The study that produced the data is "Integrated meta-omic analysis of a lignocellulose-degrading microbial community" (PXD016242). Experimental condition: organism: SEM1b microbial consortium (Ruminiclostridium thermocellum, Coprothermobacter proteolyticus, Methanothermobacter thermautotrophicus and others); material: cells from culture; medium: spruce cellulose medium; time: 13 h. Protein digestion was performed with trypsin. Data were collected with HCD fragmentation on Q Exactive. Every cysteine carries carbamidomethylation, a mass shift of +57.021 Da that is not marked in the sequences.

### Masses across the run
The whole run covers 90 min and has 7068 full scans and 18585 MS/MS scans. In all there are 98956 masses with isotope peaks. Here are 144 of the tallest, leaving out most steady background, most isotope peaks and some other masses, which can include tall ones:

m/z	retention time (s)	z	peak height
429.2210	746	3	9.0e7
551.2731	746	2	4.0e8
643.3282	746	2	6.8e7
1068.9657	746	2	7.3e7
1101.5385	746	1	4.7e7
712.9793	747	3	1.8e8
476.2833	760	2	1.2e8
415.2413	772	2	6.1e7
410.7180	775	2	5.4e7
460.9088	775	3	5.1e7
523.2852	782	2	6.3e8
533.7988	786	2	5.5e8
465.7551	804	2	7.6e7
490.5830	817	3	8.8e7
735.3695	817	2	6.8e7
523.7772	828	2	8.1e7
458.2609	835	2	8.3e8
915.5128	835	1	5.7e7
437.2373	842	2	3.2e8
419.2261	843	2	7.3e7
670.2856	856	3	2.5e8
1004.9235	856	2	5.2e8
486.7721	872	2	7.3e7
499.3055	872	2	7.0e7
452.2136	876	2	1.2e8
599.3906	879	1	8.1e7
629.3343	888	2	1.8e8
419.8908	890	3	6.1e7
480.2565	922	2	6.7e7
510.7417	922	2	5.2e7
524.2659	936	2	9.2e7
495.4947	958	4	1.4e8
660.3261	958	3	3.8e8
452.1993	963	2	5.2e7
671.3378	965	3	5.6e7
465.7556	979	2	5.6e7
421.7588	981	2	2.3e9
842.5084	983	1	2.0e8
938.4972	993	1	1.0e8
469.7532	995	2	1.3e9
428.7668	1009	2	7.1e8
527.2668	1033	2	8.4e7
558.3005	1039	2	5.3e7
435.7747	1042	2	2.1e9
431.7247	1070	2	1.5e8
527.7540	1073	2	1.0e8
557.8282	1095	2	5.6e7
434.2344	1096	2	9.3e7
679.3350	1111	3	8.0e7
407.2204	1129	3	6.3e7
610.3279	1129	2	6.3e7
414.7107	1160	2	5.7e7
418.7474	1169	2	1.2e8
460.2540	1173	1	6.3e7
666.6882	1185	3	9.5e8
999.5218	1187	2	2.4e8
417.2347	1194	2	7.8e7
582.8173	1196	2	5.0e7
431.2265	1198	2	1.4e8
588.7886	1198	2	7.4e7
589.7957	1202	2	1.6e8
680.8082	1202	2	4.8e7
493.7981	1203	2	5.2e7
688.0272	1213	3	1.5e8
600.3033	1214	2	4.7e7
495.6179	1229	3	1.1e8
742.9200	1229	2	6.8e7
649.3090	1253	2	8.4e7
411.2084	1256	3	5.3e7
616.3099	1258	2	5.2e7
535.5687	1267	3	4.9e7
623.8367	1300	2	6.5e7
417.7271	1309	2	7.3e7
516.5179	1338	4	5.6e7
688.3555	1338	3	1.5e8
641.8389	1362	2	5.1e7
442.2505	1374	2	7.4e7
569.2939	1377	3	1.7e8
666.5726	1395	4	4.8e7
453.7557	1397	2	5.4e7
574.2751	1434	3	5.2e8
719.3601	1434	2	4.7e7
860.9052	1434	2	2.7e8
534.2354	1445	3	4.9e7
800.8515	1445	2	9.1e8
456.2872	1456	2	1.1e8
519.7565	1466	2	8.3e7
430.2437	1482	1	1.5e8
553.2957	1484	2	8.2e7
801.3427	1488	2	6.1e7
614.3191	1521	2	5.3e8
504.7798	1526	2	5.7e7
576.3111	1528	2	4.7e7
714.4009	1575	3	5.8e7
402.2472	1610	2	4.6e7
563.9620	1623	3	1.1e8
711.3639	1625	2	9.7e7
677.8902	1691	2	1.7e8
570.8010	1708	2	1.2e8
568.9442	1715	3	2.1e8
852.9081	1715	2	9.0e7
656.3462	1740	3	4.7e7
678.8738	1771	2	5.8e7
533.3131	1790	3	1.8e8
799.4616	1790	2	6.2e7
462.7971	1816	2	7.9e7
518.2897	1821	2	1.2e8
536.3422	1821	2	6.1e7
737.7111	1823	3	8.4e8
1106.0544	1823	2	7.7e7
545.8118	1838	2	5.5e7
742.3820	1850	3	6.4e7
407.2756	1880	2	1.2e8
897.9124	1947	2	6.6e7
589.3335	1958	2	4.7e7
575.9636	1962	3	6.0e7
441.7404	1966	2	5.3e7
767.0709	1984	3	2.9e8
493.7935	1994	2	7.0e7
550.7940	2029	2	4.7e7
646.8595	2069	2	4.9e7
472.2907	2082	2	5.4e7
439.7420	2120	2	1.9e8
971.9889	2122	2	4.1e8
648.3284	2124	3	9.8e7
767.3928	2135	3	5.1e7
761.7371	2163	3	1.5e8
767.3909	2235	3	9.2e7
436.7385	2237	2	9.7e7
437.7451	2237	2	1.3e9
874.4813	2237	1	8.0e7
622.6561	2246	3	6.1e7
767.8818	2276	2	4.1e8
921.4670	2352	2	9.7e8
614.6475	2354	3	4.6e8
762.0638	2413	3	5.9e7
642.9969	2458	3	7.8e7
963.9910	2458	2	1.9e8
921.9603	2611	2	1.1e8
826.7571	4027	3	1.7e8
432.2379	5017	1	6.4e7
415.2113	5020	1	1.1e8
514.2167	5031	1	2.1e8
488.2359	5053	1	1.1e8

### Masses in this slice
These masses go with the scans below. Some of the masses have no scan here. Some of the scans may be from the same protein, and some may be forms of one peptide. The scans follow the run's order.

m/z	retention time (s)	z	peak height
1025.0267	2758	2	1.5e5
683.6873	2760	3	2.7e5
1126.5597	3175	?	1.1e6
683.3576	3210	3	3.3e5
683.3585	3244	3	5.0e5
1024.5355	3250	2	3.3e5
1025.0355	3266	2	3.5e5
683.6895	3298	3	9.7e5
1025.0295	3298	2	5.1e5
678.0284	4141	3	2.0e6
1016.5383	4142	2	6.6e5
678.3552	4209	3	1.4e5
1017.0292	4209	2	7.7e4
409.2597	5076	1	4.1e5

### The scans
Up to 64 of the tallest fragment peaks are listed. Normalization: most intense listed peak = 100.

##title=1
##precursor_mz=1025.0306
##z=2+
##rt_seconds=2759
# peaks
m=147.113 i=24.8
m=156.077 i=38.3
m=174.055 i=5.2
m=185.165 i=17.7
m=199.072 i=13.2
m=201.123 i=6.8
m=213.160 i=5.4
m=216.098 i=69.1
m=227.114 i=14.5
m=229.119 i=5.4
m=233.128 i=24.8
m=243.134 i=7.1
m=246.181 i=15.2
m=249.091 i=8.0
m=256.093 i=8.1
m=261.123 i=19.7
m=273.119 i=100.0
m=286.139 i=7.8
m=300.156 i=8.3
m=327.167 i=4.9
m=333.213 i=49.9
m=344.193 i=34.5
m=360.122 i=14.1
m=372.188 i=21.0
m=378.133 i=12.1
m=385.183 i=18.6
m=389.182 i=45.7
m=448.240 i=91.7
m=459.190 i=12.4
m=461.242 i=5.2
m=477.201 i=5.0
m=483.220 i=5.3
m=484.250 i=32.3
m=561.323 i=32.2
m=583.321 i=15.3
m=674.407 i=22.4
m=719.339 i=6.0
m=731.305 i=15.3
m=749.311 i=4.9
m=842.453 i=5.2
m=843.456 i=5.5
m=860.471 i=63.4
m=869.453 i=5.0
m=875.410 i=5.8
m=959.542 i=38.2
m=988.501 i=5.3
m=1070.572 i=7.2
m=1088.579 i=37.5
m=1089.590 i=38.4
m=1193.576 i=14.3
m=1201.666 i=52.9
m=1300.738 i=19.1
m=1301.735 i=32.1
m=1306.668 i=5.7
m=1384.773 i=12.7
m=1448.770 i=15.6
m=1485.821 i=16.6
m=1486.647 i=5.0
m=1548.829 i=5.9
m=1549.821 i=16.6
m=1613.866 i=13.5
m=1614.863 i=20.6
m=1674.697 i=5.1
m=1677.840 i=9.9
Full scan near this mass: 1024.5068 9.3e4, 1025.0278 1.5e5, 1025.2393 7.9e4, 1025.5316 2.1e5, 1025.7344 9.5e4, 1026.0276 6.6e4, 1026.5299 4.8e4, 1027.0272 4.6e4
First choice: SQGVETM[+15.9949]VLEVGELLN[+0.9840]SVK
How sure: secure, 99%
From: NADPH-dependent FMN reductase (Cthe_0870, A3DDS5, Acetivibrio thermocellus)
Peak identities: {"y1": 147.113, "y2": 246.181, "y3": 333.213, "y4": 448.240, "y5": 561.323, "y6": 674.407, "y8": 860.471, "y9": 959.542, "y10": 1088.579, "y11": 1201.666, "y12": 1300.738, "y14": 1548.829, "b2": 216.098, "b3": 273.119, "b4": 372.188, "b7": 749.311, "y8-H2O": 842.453, "y10-H2O": 1070.572, "y15-CH4SO": 1613.866, "b2-NH3": 199.072, "b3-NH3": 256.093, "b5-H2O": 483.220, "b7-H2O": 731.305, "a4": 344.193, "internal VL-CO": 185.165, "internal VE-CO": 201.123, "internal VL": 213.160, "internal VE": 229.119, "internal LE": 243.134, "internal TM[+15.9949]": 249.091, "internal GVE": 286.139, "internal GEL": 300.156, "internal ETM[+15.9949]-H2O": 360.122, "internal ETM[+15.9949]": 378.133, "internal TM[+15.9949]VL": 461.242, "internal VETM[+15.9949]": 477.201, "y8-H2O 13C": 843.456, "y10 13C": 1089.590, "y15-CH4SO 13C": 1614.863}

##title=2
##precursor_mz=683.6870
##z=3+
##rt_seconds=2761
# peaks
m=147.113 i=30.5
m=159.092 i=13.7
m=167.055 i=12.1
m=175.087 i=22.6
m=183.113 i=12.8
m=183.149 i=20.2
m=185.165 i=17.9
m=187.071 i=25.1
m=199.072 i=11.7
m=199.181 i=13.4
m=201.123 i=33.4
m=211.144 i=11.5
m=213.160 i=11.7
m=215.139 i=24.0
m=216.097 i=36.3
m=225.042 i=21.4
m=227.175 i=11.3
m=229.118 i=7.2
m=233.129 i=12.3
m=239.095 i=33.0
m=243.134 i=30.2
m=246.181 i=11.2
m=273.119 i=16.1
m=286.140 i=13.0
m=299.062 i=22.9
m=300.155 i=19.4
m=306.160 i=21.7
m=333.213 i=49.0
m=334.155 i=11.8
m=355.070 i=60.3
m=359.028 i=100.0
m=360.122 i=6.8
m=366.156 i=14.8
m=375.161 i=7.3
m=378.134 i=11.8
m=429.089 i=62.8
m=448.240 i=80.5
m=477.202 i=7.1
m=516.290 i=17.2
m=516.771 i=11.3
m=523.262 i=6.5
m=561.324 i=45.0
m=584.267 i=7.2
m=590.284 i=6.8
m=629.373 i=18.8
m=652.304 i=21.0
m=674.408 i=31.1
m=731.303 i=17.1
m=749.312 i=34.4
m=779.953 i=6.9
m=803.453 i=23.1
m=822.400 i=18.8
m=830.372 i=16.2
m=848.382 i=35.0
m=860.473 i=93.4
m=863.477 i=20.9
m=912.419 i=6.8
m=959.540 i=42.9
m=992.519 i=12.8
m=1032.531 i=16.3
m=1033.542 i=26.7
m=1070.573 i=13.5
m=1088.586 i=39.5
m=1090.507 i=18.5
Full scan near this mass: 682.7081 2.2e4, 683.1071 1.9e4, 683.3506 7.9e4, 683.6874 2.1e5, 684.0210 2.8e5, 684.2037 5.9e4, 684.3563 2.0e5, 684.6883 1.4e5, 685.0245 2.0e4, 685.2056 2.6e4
The same neutral mass as scan 1, in a different charge state and at about the same time. Shared peaks include that scan's y2, y3, y4, y5, y6, y8, y9 and y10.
First choice: SQGVETM[+15.9949]VLEVGELLN[+0.9840]SVK
How sure: secure, 99%
From: NADPH-dependent FMN reductase (Cthe_0870, A3DDS5, Acetivibrio thermocellus)
Peak identities: {"y1": 147.113, "y2": 246.181, "y3": 333.213, "y4": 448.240, "y5": 561.324, "y6": 674.408, "y7": 803.453, "y8": 860.473, "y9": 959.540, "y10": 1088.586, "b2": 216.097, "b3": 273.119, "b7": 749.312, "b8": 848.382, "b10": 1090.507, "y10-H2O": 1070.573, "b2-NH3": 199.072, "b6-H2O": 584.267, "b7-H2O": 731.303, "b8-H2O": 830.372, "internal VL-CO": 185.165, "internal GE": 187.071, "internal LL-CO": 199.181, "internal VE-CO": 201.123, "internal VL": 213.160, "internal LE-CO": 215.139, "internal LL": 227.175, "internal VE": 229.118, "internal LE": 243.134, "internal GVE": 286.140, "internal GEL": 300.155, "internal ETM[+15.9949]-H2O": 360.122, "internal ETM[+15.9949]": 378.134, "internal VETM[+15.9949]": 477.202}

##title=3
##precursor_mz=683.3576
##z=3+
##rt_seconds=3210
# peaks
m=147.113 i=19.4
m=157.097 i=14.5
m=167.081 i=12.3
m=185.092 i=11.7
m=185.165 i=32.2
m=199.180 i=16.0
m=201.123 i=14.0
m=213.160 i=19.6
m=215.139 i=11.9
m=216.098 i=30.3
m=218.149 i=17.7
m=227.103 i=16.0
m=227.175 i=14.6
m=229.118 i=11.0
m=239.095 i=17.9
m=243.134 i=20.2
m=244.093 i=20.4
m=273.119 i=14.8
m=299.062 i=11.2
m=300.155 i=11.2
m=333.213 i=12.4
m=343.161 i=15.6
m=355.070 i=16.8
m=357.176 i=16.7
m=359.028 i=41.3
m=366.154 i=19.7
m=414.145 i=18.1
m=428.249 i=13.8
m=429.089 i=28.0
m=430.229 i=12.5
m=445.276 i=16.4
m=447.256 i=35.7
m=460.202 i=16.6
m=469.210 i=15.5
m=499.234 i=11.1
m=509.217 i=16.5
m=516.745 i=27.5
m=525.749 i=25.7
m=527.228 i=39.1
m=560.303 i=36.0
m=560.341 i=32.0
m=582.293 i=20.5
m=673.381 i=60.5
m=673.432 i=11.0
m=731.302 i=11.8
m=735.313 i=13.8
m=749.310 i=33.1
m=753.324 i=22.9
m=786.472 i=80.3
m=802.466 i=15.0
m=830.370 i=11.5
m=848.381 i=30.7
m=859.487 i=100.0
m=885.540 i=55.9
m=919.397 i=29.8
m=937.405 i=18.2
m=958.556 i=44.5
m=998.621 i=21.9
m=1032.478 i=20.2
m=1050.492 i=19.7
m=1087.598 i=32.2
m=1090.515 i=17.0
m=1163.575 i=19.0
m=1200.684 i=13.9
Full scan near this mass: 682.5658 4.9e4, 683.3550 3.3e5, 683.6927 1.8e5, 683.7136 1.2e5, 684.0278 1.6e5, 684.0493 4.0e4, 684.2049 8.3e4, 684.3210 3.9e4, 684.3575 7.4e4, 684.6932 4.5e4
Against scan 2, the neutral mass is about 0.99 Da lighter. Recurring here: that scan's b2, b3, b7, b8, b10, y1 and y3. Moved by the same mass: scan 2's y4 to 447.256, y5 to 560.341, y7 to 802.466, y8 to 859.487, y9 to 958.556.
First choice: SQGVETM[+15.9949]VLEVGELLNSVK
How sure: secure, 99%
From: NADPH-dependent FMN reductase (Cthe_0870, A3DDS5, Acetivibrio thermocellus)
Peak identities: {"y1": 147.113, "y3": 333.213, "y4": 447.256, "y5": 560.341, "y7": 802.466, "y8": 859.487, "y9": 958.556, "y10": 1087.598, "y11": 1200.684, "b2": 216.098, "b3": 273.119, "b7": 749.310, "b8": 848.381, "b10": 1090.515, "y4-NH3": 430.229, "b7-H2O": 731.302, "b8-H2O": 830.370, "internal GEL": 300.155, "internal LLNS": 428.249}

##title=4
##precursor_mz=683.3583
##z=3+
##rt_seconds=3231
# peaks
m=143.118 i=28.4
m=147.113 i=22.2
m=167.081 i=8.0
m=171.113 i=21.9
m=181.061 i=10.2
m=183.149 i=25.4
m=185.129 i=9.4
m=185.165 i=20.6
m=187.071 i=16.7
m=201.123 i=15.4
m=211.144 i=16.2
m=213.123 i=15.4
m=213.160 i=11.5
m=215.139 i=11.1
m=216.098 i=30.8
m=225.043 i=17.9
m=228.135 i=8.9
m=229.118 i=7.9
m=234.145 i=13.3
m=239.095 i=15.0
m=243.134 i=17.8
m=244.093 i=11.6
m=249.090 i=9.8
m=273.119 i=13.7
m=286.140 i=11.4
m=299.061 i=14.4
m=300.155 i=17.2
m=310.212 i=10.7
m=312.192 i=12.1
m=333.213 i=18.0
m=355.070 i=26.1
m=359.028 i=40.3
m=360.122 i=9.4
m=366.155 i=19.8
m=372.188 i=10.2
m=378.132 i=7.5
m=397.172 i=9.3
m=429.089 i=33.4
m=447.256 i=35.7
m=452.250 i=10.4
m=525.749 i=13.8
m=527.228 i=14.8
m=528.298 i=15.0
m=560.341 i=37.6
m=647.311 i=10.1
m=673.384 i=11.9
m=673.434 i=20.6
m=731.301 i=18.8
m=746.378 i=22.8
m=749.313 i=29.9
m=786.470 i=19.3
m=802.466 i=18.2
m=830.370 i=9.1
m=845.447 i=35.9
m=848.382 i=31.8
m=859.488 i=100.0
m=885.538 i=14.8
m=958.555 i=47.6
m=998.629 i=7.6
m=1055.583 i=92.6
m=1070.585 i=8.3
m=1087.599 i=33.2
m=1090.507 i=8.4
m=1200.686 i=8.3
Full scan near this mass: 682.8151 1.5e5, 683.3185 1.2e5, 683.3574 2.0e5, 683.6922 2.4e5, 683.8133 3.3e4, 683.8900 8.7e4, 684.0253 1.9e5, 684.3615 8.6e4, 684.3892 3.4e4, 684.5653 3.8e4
Same precursor as scan 3 and at about the same time. The peaks in common include scan 3's y3, y4, y5, y7, y8, y9, y10 and y11.
First choice: SQGVETM[+15.9949]VLEVGELLNSVK
How sure: secure, 99%
From: NADPH-dependent FMN reductase (Cthe_0870, A3DDS5, Acetivibrio thermocellus)
Peak identities: {"y1": 147.113, "y3": 333.213, "y4": 447.256, "y5": 560.341, "y7": 802.466, "y8": 859.488, "y9": 958.555, "y10": 1087.599, "y11": 1200.686, "b2": 216.098, "b3": 273.119, "b4": 372.188, "b7": 749.313, "b8": 848.382, "b10": 1090.507, "b7-H2O": 731.301, "b8-H2O": 830.370, "internal GVE": 286.140, "internal GEL": 300.155, "internal ETM[+15.9949]-H2O": 360.122, "internal ETM[+15.9949]": 378.132}

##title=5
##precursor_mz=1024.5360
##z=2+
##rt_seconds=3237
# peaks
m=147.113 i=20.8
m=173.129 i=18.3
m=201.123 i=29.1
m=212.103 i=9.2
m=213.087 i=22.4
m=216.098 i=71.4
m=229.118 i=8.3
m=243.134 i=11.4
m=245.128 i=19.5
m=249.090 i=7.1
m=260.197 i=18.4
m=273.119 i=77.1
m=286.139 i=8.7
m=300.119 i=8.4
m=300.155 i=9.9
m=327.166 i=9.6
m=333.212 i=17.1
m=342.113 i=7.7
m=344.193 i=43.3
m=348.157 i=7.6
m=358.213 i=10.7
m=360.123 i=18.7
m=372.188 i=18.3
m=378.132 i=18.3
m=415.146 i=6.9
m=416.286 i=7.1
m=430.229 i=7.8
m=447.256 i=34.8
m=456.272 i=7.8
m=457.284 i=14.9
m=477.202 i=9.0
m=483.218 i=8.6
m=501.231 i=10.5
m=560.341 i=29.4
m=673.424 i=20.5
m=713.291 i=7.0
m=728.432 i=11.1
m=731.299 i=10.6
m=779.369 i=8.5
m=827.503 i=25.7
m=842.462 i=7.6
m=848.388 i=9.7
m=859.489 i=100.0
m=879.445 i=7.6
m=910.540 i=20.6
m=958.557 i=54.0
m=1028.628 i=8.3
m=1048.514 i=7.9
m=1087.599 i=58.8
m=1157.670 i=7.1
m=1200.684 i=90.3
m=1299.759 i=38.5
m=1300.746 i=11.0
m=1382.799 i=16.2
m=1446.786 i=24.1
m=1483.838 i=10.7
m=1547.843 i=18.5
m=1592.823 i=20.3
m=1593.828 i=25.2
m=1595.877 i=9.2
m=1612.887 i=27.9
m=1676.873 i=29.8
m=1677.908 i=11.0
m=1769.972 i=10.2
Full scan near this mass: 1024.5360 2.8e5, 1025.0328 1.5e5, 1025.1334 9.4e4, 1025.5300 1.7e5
Same neutral mass as scan 4, in a different charge state and at about the same time. Recurring here: that scan's y1, y3, y4, y5, y8, y9, y10 and y11.
First choice: SQGVETM[+15.9949]VLEVGELLNSVK
How sure: secure, 99%
From: NADPH-dependent FMN reductase (Cthe_0870, A3DDS5, Acetivibrio thermocellus)
Peak identities: {"y1": 147.113, "y3": 333.212, "y4": 447.256, "y5": 560.341, "y6": 673.424, "y8": 859.489, "y9": 958.557, "y10": 1087.599, "y11": 1200.684, "y12": 1299.759, "y13": 1446.786, "y14": 1547.843, "y15": 1676.873, "b2": 216.098, "b3": 273.119, "b4": 372.188, "b5": 501.231, "b8": 848.388, "y4-NH3": 430.229, "y8-NH3": 842.462, "y14-CH4SO": 1483.838, "y15-CH4SO": 1612.887, "b5-H2O": 483.218, "b7-H2O": 731.299, "a4": 344.193, "internal VE-CO": 201.123, "internal VE": 229.118, "internal LE": 243.134, "internal TM[+15.9949]": 249.090, "internal GVE": 286.139, "internal GEL": 300.155, "internal TM[+15.9949]V": 348.157, "internal ETM[+15.9949]-H2O": 360.123, "internal ETM[+15.9949]": 378.132, "internal VETM[+15.9949]": 477.202}

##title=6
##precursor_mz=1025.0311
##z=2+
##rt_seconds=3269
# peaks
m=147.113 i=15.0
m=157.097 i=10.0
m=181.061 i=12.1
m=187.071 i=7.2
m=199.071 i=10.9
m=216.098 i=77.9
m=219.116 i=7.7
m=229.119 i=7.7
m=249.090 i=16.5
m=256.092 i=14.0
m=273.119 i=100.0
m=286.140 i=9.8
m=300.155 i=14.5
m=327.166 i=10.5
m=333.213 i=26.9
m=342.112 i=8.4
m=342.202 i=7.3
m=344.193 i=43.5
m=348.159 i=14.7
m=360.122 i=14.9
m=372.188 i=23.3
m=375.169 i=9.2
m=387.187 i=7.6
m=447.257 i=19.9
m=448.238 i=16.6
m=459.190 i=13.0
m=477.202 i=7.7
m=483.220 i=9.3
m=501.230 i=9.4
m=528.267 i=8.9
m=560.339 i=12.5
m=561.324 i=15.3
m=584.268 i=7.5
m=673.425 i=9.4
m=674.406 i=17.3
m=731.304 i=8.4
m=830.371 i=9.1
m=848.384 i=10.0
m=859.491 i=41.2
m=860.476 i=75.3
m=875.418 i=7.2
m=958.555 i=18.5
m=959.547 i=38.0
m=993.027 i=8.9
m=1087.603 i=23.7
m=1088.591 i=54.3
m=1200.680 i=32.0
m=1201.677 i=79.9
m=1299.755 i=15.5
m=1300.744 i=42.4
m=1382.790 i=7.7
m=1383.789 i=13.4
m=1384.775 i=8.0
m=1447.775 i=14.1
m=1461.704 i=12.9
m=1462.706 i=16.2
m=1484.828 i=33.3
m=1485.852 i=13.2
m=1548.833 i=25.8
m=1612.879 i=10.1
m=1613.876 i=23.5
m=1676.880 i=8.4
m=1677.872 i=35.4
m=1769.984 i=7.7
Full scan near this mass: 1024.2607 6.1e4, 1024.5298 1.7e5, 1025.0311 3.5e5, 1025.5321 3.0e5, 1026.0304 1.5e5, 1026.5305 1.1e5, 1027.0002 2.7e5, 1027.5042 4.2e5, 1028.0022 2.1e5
Same precursor as scan 1, but 8 min later. The peaks in common include that scan's y5, y6, y8, y9, y10, y11, y12 and y14.
First choice: SQGVETM[+15.9949]VLEVGELLN[+0.9840]SVK
How sure: probable, 85%
Next best: another sequence or form (outside chance, 15%)
From: NADPH-dependent FMN reductase (Cthe_0870, A3DDS5, Acetivibrio thermocellus)
Peak identities: {"y1": 147.113, "y3": 333.213, "y4": 448.238, "y5": 561.324, "y6": 674.406, "y8": 860.476, "y9": 959.547, "y10": 1088.591, "y11": 1201.677, "y12": 1300.744, "y13": 1447.775, "y14": 1548.833, "y15": 1677.872, "b2": 216.098, "b3": 273.119, "b4": 372.188, "b5": 501.230, "b8": 848.384, "y14-CH4SO": 1484.828, "y15-CH4SO": 1613.876, "b2-NH3": 199.071, "b3-NH3": 256.092, "b5-H2O": 483.220, "b6-H2O": 584.268, "b7-H2O": 731.304, "b8-H2O": 830.371, "a4": 344.193, "precursor-CH4SO++": 993.027, "internal GV": 157.097, "internal GE": 187.071, "internal VE": 229.119, "internal TM[+15.9949]": 249.090, "internal GVE": 286.140, "internal GEL": 300.155, "internal VLE": 342.202, "internal TM[+15.9949]V": 348.159, "internal GVET": 387.187, "internal VETM[+15.9949]": 477.202}

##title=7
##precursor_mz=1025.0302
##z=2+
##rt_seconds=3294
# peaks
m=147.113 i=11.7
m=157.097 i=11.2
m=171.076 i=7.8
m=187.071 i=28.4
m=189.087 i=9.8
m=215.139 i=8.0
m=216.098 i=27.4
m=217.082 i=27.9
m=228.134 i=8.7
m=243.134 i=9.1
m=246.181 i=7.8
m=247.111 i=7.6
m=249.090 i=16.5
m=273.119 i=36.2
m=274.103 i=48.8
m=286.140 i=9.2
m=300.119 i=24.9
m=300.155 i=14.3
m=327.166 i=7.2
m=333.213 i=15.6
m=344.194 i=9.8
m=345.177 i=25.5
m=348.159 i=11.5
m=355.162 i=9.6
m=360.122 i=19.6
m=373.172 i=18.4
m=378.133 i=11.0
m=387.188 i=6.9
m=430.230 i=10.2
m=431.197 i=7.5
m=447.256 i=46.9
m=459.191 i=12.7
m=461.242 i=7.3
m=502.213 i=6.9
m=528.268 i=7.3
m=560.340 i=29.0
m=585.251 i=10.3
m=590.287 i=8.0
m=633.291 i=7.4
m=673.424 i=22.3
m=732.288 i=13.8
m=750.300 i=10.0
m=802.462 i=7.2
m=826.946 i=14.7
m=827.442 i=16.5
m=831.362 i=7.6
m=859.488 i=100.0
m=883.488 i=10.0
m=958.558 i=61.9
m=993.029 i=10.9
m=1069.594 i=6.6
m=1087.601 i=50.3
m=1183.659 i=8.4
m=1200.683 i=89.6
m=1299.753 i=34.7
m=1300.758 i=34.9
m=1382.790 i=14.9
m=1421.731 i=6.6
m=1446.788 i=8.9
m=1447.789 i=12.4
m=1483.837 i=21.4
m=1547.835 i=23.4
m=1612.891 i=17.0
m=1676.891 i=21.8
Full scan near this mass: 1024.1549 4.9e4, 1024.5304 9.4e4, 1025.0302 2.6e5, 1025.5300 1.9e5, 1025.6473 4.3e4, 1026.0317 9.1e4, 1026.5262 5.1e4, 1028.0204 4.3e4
The same precursor as scan 1, but 9 min later. A modification may sit on another residue here, which would move the fragments between the two sites. Shared peaks include scan 1's y1, y2 and y3.
First choice: SQ[+0.9840]GVETM[+15.9949]VLEVGELLNSVK
How sure: probable, 95%
From: NADPH-dependent FMN reductase (Cthe_0870, A3DDS5, Acetivibrio thermocellus)
Peak identities: {"y1": 147.113, "y2": 246.181, "y3": 333.213, "y4": 447.256, "y5": 560.340, "y6": 673.424, "y7": 802.462, "y8": 859.488, "y9": 958.558, "y10": 1087.601, "y11": 1200.683, "y12": 1299.753, "y13": 1446.788, "y14": 1547.835, "y15": 1676.891, "b2": 217.082, "b3": 274.103, "b4": 373.172, "b5": 502.213, "b7": 750.300, "y4-NH3": 430.230, "y10-H2O": 1069.594, "y11-NH3": 1183.659, "y13-CH4SO": 1382.790, "y14-CH4SO": 1483.837, "b4-H2O": 355.162, "b6-H2O": 585.251, "b7-H2O": 732.288, "b8-H2O": 831.362, "a2": 189.087, "a4": 345.177, "precursor-CH4SO++": 993.029, "internal GV": 157.097, "internal Q[+0.9840]G": 187.071, "internal LE-CO": 215.139, "internal LN": 228.134, "internal LE": 243.134, "internal M[+15.9949]V": 247.111, "internal TM[+15.9949]": 249.090, "internal Q[+0.9840]GV": 286.140, "internal GEL": 300.155, "internal TM[+15.9949]V": 348.159, "internal ETM[+15.9949]-H2O": 360.122, "internal ETM[+15.9949]": 378.133, "internal GVET": 387.188, "internal TM[+15.9949]VL": 461.242, "y12 13C": 1300.758, "y13 13C": 1447.789}

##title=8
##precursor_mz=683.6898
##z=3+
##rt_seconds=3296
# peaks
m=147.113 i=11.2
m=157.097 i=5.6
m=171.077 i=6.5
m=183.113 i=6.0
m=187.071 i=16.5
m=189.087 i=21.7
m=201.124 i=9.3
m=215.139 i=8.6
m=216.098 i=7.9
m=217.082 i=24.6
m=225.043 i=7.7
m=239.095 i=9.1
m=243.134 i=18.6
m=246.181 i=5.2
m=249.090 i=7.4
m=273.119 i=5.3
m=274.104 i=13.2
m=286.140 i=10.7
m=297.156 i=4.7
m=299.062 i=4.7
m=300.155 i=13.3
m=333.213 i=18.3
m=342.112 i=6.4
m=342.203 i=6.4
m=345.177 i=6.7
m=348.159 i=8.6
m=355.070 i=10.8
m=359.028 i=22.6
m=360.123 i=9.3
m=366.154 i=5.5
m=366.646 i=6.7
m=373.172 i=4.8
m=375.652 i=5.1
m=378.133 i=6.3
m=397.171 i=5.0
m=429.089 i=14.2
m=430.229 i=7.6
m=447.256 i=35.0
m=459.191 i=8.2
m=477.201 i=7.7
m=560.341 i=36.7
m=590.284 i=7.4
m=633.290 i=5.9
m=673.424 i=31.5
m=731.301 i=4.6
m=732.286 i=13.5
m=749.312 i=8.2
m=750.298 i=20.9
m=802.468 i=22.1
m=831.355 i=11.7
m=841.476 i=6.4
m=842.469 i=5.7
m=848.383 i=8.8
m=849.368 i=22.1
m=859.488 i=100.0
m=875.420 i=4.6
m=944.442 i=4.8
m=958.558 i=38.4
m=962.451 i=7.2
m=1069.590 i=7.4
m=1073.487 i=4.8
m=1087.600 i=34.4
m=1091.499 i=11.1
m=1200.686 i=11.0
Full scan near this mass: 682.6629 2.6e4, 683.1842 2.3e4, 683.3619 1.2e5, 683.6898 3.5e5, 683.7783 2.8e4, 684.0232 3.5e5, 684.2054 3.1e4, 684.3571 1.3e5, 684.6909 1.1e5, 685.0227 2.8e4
The same neutral mass as scan 1, in a different charge state, but 9 min later. A modification may sit on another residue here, which would move the fragments between the two sites. Recurring here: that scan's y1, y2 and y3.
First choice: SQ[+0.9840]GVETM[+15.9949]VLEVGELLNSVK
How sure: secure, 98%
From: NADPH-dependent FMN reductase (Cthe_0870, A3DDS5, Acetivibrio thermocellus)
Peak identities: {"y1": 147.113, "y2": 246.181, "y3": 333.213, "y4": 447.256, "y5": 560.341, "y6": 673.424, "y7": 802.468, "y8": 859.488, "y9": 958.558, "y10": 1087.600, "y11": 1200.686, "b2": 217.082, "b3": 274.104, "b4": 373.172, "b7": 750.298, "b8": 849.368, "b9": 962.451, "b10": 1091.499, "y4-NH3": 430.229, "y8-H2O": 841.476, "y8-NH3": 842.469, "y10-H2O": 1069.590, "b7-H2O": 732.286, "b8-H2O": 831.355, "b9-H2O": 944.442, "b10-H2O": 1073.487, "a2": 189.087, "a4": 345.177, "internal GV": 157.097, "internal Q[+0.9840]G": 187.071, "internal LE-CO": 215.139, "internal LE": 243.134, "internal TM[+15.9949]": 249.090, "internal Q[+0.9840]GV": 286.140, "internal GEL": 300.155, "internal VLE": 342.203, "internal TM[+15.9949]V": 348.159, "internal ETM[+15.9949]-H2O": 360.123, "internal ETM[+15.9949]": 378.133, "internal VETM[+15.9949]": 477.201}

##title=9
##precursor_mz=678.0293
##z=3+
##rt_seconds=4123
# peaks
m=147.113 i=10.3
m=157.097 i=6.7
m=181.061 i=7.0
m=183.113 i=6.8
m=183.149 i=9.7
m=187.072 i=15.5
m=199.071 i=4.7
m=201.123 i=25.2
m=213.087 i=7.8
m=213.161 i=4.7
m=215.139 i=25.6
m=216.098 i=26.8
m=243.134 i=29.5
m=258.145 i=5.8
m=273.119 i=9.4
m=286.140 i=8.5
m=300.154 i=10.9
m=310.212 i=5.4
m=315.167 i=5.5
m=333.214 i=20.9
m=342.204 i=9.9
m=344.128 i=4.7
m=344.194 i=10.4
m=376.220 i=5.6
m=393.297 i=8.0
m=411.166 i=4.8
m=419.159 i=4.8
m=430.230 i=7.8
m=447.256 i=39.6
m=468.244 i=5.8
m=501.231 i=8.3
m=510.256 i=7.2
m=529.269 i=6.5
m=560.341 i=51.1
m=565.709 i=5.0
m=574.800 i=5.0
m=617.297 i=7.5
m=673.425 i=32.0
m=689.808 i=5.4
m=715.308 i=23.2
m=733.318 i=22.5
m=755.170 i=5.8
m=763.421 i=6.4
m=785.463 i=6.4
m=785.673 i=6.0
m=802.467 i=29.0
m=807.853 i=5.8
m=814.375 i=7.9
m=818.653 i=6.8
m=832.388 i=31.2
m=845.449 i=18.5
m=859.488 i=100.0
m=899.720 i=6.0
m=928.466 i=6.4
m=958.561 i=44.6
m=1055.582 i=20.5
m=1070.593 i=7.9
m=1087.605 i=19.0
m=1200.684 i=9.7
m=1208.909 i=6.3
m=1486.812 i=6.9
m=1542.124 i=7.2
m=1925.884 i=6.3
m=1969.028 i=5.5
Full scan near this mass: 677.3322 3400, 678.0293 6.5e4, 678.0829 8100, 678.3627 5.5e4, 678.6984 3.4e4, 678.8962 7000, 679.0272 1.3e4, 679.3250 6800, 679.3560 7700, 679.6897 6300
Relative to scan 3, this peptide measures about 15.98 Da lighter. Recurring here: scan 3's y3, y4, y5, y7, y8, y9, y10 and y11. Shifted by that mass: that scan's b7 to 733.318, b8 to 832.388.
First choice: SQGVETMVLEVGELLNSVK
How sure: secure, 99%
From: NADPH-dependent FMN reductase (Cthe_0870, A3DDS5, Acetivibrio thermocellus)
Peak identities: {"y1": 147.113, "y3": 333.214, "y4": 447.256, "y5": 560.341, "y6": 673.425, "y7": 802.467, "y8": 859.488, "y9": 958.561, "y10": 1087.605, "y11": 1200.684, "b2": 216.098, "b3": 273.119, "b5": 501.231, "b7": 733.318, "b8": 832.388, "y4-NH3": 430.230, "b2-NH3": 199.071, "b7-H2O": 715.308, "b8-H2O": 814.375, "internal GV": 157.097, "internal GE": 187.072, "internal VL": 213.161, "internal LE-CO": 215.139, "internal LE": 243.134, "internal GVE": 286.140, "internal GEL": 300.154, "internal LNS": 315.167, "internal VLE": 342.204}

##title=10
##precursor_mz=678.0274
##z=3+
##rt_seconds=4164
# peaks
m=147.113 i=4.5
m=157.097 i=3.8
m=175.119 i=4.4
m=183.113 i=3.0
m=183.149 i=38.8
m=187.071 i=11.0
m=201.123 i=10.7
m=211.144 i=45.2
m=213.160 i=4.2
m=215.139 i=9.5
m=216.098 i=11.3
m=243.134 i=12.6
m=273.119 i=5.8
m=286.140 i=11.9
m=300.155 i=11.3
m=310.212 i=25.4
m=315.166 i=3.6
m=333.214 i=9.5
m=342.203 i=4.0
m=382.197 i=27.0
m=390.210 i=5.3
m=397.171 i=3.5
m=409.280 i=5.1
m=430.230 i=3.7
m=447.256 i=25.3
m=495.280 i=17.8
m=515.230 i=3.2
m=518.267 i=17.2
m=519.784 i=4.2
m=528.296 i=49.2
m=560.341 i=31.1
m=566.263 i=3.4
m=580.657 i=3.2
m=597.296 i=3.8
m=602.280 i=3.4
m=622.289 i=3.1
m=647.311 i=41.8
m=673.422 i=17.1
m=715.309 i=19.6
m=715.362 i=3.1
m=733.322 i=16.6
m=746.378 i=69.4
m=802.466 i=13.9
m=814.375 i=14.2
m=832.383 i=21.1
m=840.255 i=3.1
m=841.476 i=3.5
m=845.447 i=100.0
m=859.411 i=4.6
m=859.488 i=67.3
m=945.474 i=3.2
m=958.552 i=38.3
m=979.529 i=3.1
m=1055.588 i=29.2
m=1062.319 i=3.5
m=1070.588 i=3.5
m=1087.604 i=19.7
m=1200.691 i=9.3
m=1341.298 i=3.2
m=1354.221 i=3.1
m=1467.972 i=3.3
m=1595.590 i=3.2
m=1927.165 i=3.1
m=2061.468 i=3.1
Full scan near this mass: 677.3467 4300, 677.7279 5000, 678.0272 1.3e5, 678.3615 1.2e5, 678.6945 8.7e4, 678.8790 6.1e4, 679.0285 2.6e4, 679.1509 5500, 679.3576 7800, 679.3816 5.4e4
Same precursor as scan 9. Recurring here: scan 9's y4, y5, y6, y7, y8, y9, y10 and y11.
First choice: SQGVETMVLEVGELLNSVK
How sure: secure, 99%
From: NADPH-dependent FMN reductase (Cthe_0870, A3DDS5, Acetivibrio thermocellus)
Peak identities: {"y1": 147.113, "y3": 333.214, "y4": 447.256, "y5": 560.341, "y6": 673.422, "y7": 802.466, "y8": 859.488, "y9": 958.552, "y10": 1087.604, "y11": 1200.691, "b2": 216.098, "b3": 273.119, "b6": 602.280, "b7": 733.322, "b8": 832.383, "b9": 945.474, "y4-NH3": 430.230, "y8-H2O": 841.476, "y10-NH3": 1070.588, "b7-H2O": 715.309, "b8-H2O": 814.375, "internal GVE": 286.140, "internal GEL": 300.155, "internal LNS": 315.166, "internal VLE": 342.203}

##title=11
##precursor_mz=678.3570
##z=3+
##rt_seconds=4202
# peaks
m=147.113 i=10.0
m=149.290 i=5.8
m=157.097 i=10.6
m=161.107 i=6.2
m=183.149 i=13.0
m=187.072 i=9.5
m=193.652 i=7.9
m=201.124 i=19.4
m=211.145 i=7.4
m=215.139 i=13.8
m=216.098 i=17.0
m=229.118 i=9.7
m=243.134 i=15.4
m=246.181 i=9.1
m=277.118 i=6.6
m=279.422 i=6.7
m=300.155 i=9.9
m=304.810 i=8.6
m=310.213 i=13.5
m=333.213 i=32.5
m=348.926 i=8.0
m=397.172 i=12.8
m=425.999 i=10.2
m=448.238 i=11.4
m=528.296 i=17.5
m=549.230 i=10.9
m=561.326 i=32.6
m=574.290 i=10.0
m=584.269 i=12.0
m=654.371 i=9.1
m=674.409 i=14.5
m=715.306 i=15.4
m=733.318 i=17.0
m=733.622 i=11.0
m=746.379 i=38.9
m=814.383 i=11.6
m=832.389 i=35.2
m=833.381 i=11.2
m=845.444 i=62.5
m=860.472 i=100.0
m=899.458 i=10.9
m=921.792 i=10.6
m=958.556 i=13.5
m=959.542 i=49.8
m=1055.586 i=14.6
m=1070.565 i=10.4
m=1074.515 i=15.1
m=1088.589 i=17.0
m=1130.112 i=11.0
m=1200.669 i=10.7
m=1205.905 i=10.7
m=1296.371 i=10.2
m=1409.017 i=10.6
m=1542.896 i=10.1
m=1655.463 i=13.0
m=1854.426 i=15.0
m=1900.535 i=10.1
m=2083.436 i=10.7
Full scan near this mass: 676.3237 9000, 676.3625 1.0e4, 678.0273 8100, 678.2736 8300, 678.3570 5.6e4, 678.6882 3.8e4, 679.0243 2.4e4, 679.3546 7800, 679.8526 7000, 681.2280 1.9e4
Compared with scan 9, this peptide measures about 0.98 Da heavier. The peaks in common include that scan's b2, b7, b8, y1 and y3. Moved by the same mass: that scan's y4 to 448.238, y5 to 561.326, y6 to 674.409, y8 to 860.472, y9 to 959.542.
First choice: SQGVETMVLEVGELLN[+0.9840]SVK
How sure: secure, 99%
From: NADPH-dependent FMN reductase (Cthe_0870, A3DDS5, Acetivibrio thermocellus)
Peak identities: {"y1": 147.113, "y2": 246.181, "y3": 333.213, "y4": 448.238, "y5": 561.326, "y6": 674.409, "y8": 860.472, "y9": 959.542, "y10": 1088.589, "b2": 216.098, "b7": 733.318, "b8": 832.389, "b10": 1074.515, "y10-H2O": 1070.565, "b6-H2O": 584.269, "b7-H2O": 715.306, "b8-H2O": 814.383, "internal GV": 157.097, "internal GE": 187.072, "internal VE-CO": 201.124, "internal LE-CO": 215.139, "internal VE": 229.118, "internal LE": 243.134, "internal GEL": 300.155}

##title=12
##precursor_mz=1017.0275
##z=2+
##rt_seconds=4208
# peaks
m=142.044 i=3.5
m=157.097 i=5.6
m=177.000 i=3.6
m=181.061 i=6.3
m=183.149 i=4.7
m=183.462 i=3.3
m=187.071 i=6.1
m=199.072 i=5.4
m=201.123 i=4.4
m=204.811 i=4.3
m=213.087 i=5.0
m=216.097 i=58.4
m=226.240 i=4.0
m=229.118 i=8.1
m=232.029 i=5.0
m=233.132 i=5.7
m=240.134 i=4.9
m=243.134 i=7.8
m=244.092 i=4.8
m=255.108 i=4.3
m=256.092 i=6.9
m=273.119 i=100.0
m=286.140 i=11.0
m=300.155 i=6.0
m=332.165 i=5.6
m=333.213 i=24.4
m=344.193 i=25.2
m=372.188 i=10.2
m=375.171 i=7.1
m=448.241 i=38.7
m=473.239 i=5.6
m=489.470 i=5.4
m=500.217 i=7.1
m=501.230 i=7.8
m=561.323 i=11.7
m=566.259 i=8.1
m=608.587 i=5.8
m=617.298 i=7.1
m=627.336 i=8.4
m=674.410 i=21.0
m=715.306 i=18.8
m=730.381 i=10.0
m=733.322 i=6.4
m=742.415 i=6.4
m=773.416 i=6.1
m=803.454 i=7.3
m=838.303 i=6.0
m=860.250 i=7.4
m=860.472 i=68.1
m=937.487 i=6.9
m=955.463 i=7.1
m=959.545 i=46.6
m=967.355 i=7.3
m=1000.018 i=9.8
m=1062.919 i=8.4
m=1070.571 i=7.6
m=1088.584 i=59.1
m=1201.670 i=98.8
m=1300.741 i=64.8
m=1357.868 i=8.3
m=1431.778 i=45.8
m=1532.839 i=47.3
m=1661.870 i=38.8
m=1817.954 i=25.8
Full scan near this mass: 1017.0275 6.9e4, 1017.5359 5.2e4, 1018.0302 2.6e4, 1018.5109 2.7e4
Same neutral mass as scan 11, in a different charge state and at about the same time. Shared peaks include scan 11's b7, y3, y4, y5, y6, y8, y9 and y10.
First choice: SQGVETMVLEVGELLN[+0.9840]SVK
How sure: secure, 99%
From: NADPH-dependent FMN reductase (Cthe_0870, A3DDS5, Acetivibrio thermocellus)
Peak identities: {"y3": 333.213, "y4": 448.241, "y5": 561.323, "y6": 674.410, "y7": 803.454, "y8": 860.472, "y9": 959.545, "y10": 1088.584, "y11": 1201.670, "y12": 1300.741, "y13": 1431.778, "y14": 1532.839, "y15": 1661.870, "y17": 1817.954, "b2": 216.097, "b3": 273.119, "b4": 372.188, "b5": 501.230, "b7": 733.322, "y10-H2O": 1070.571, "b2-NH3": 199.072, "b3-H2O": 255.108, "b3-NH3": 256.092, "b7-H2O": 715.306, "a4": 344.193, "a5": 473.239, "internal GV": 157.097, "internal GE": 187.071, "internal VE-CO": 201.123, "internal VE": 229.118, "internal LE": 243.134, "internal GVE": 286.140, "internal GEL": 300.155, "internal TMV": 332.165}

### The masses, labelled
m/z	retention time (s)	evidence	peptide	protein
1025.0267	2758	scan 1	SQGVETM[+15.9949]VLEVGELLN[+0.9840]SVK	NADPH-dependent FMN reductase (A3DDS5)
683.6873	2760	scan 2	SQGVETM[+15.9949]VLEVGELLN[+0.9840]SVK	NADPH-dependent FMN reductase (A3DDS5)
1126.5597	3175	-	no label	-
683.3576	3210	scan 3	SQGVETM[+15.9949]VLEVGELLNSVK	NADPH-dependent FMN reductase (A3DDS5)
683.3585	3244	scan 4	SQGVETM[+15.9949]VLEVGELLNSVK	NADPH-dependent FMN reductase (A3DDS5)
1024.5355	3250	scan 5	SQGVETM[+15.9949]VLEVGELLNSVK	NADPH-dependent FMN reductase (A3DDS5)
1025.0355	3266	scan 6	SQGVETM[+15.9949]VLEVGELLN[+0.9840]SVK	NADPH-dependent FMN reductase (A3DDS5)
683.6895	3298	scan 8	SQ[+0.9840]GVETM[+15.9949]VLEVGELLNSVK	NADPH-dependent FMN reductase (A3DDS5)
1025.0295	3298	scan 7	SQ[+0.9840]GVETM[+15.9949]VLEVGELLNSVK	NADPH-dependent FMN reductase (A3DDS5)
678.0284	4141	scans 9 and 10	SQGVETMVLEVGELLNSVK	NADPH-dependent FMN reductase (A3DDS5)
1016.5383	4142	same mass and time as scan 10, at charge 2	SQGVETMVLEVGELLNSVK	NADPH-dependent FMN reductase (A3DDS5)
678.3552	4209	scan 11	SQGVETMVLEVGELLN[+0.9840]SVK	NADPH-dependent FMN reductase (A3DDS5)
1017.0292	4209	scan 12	SQGVETMVLEVGELLN[+0.9840]SVK	NADPH-dependent FMN reductase (A3DDS5)
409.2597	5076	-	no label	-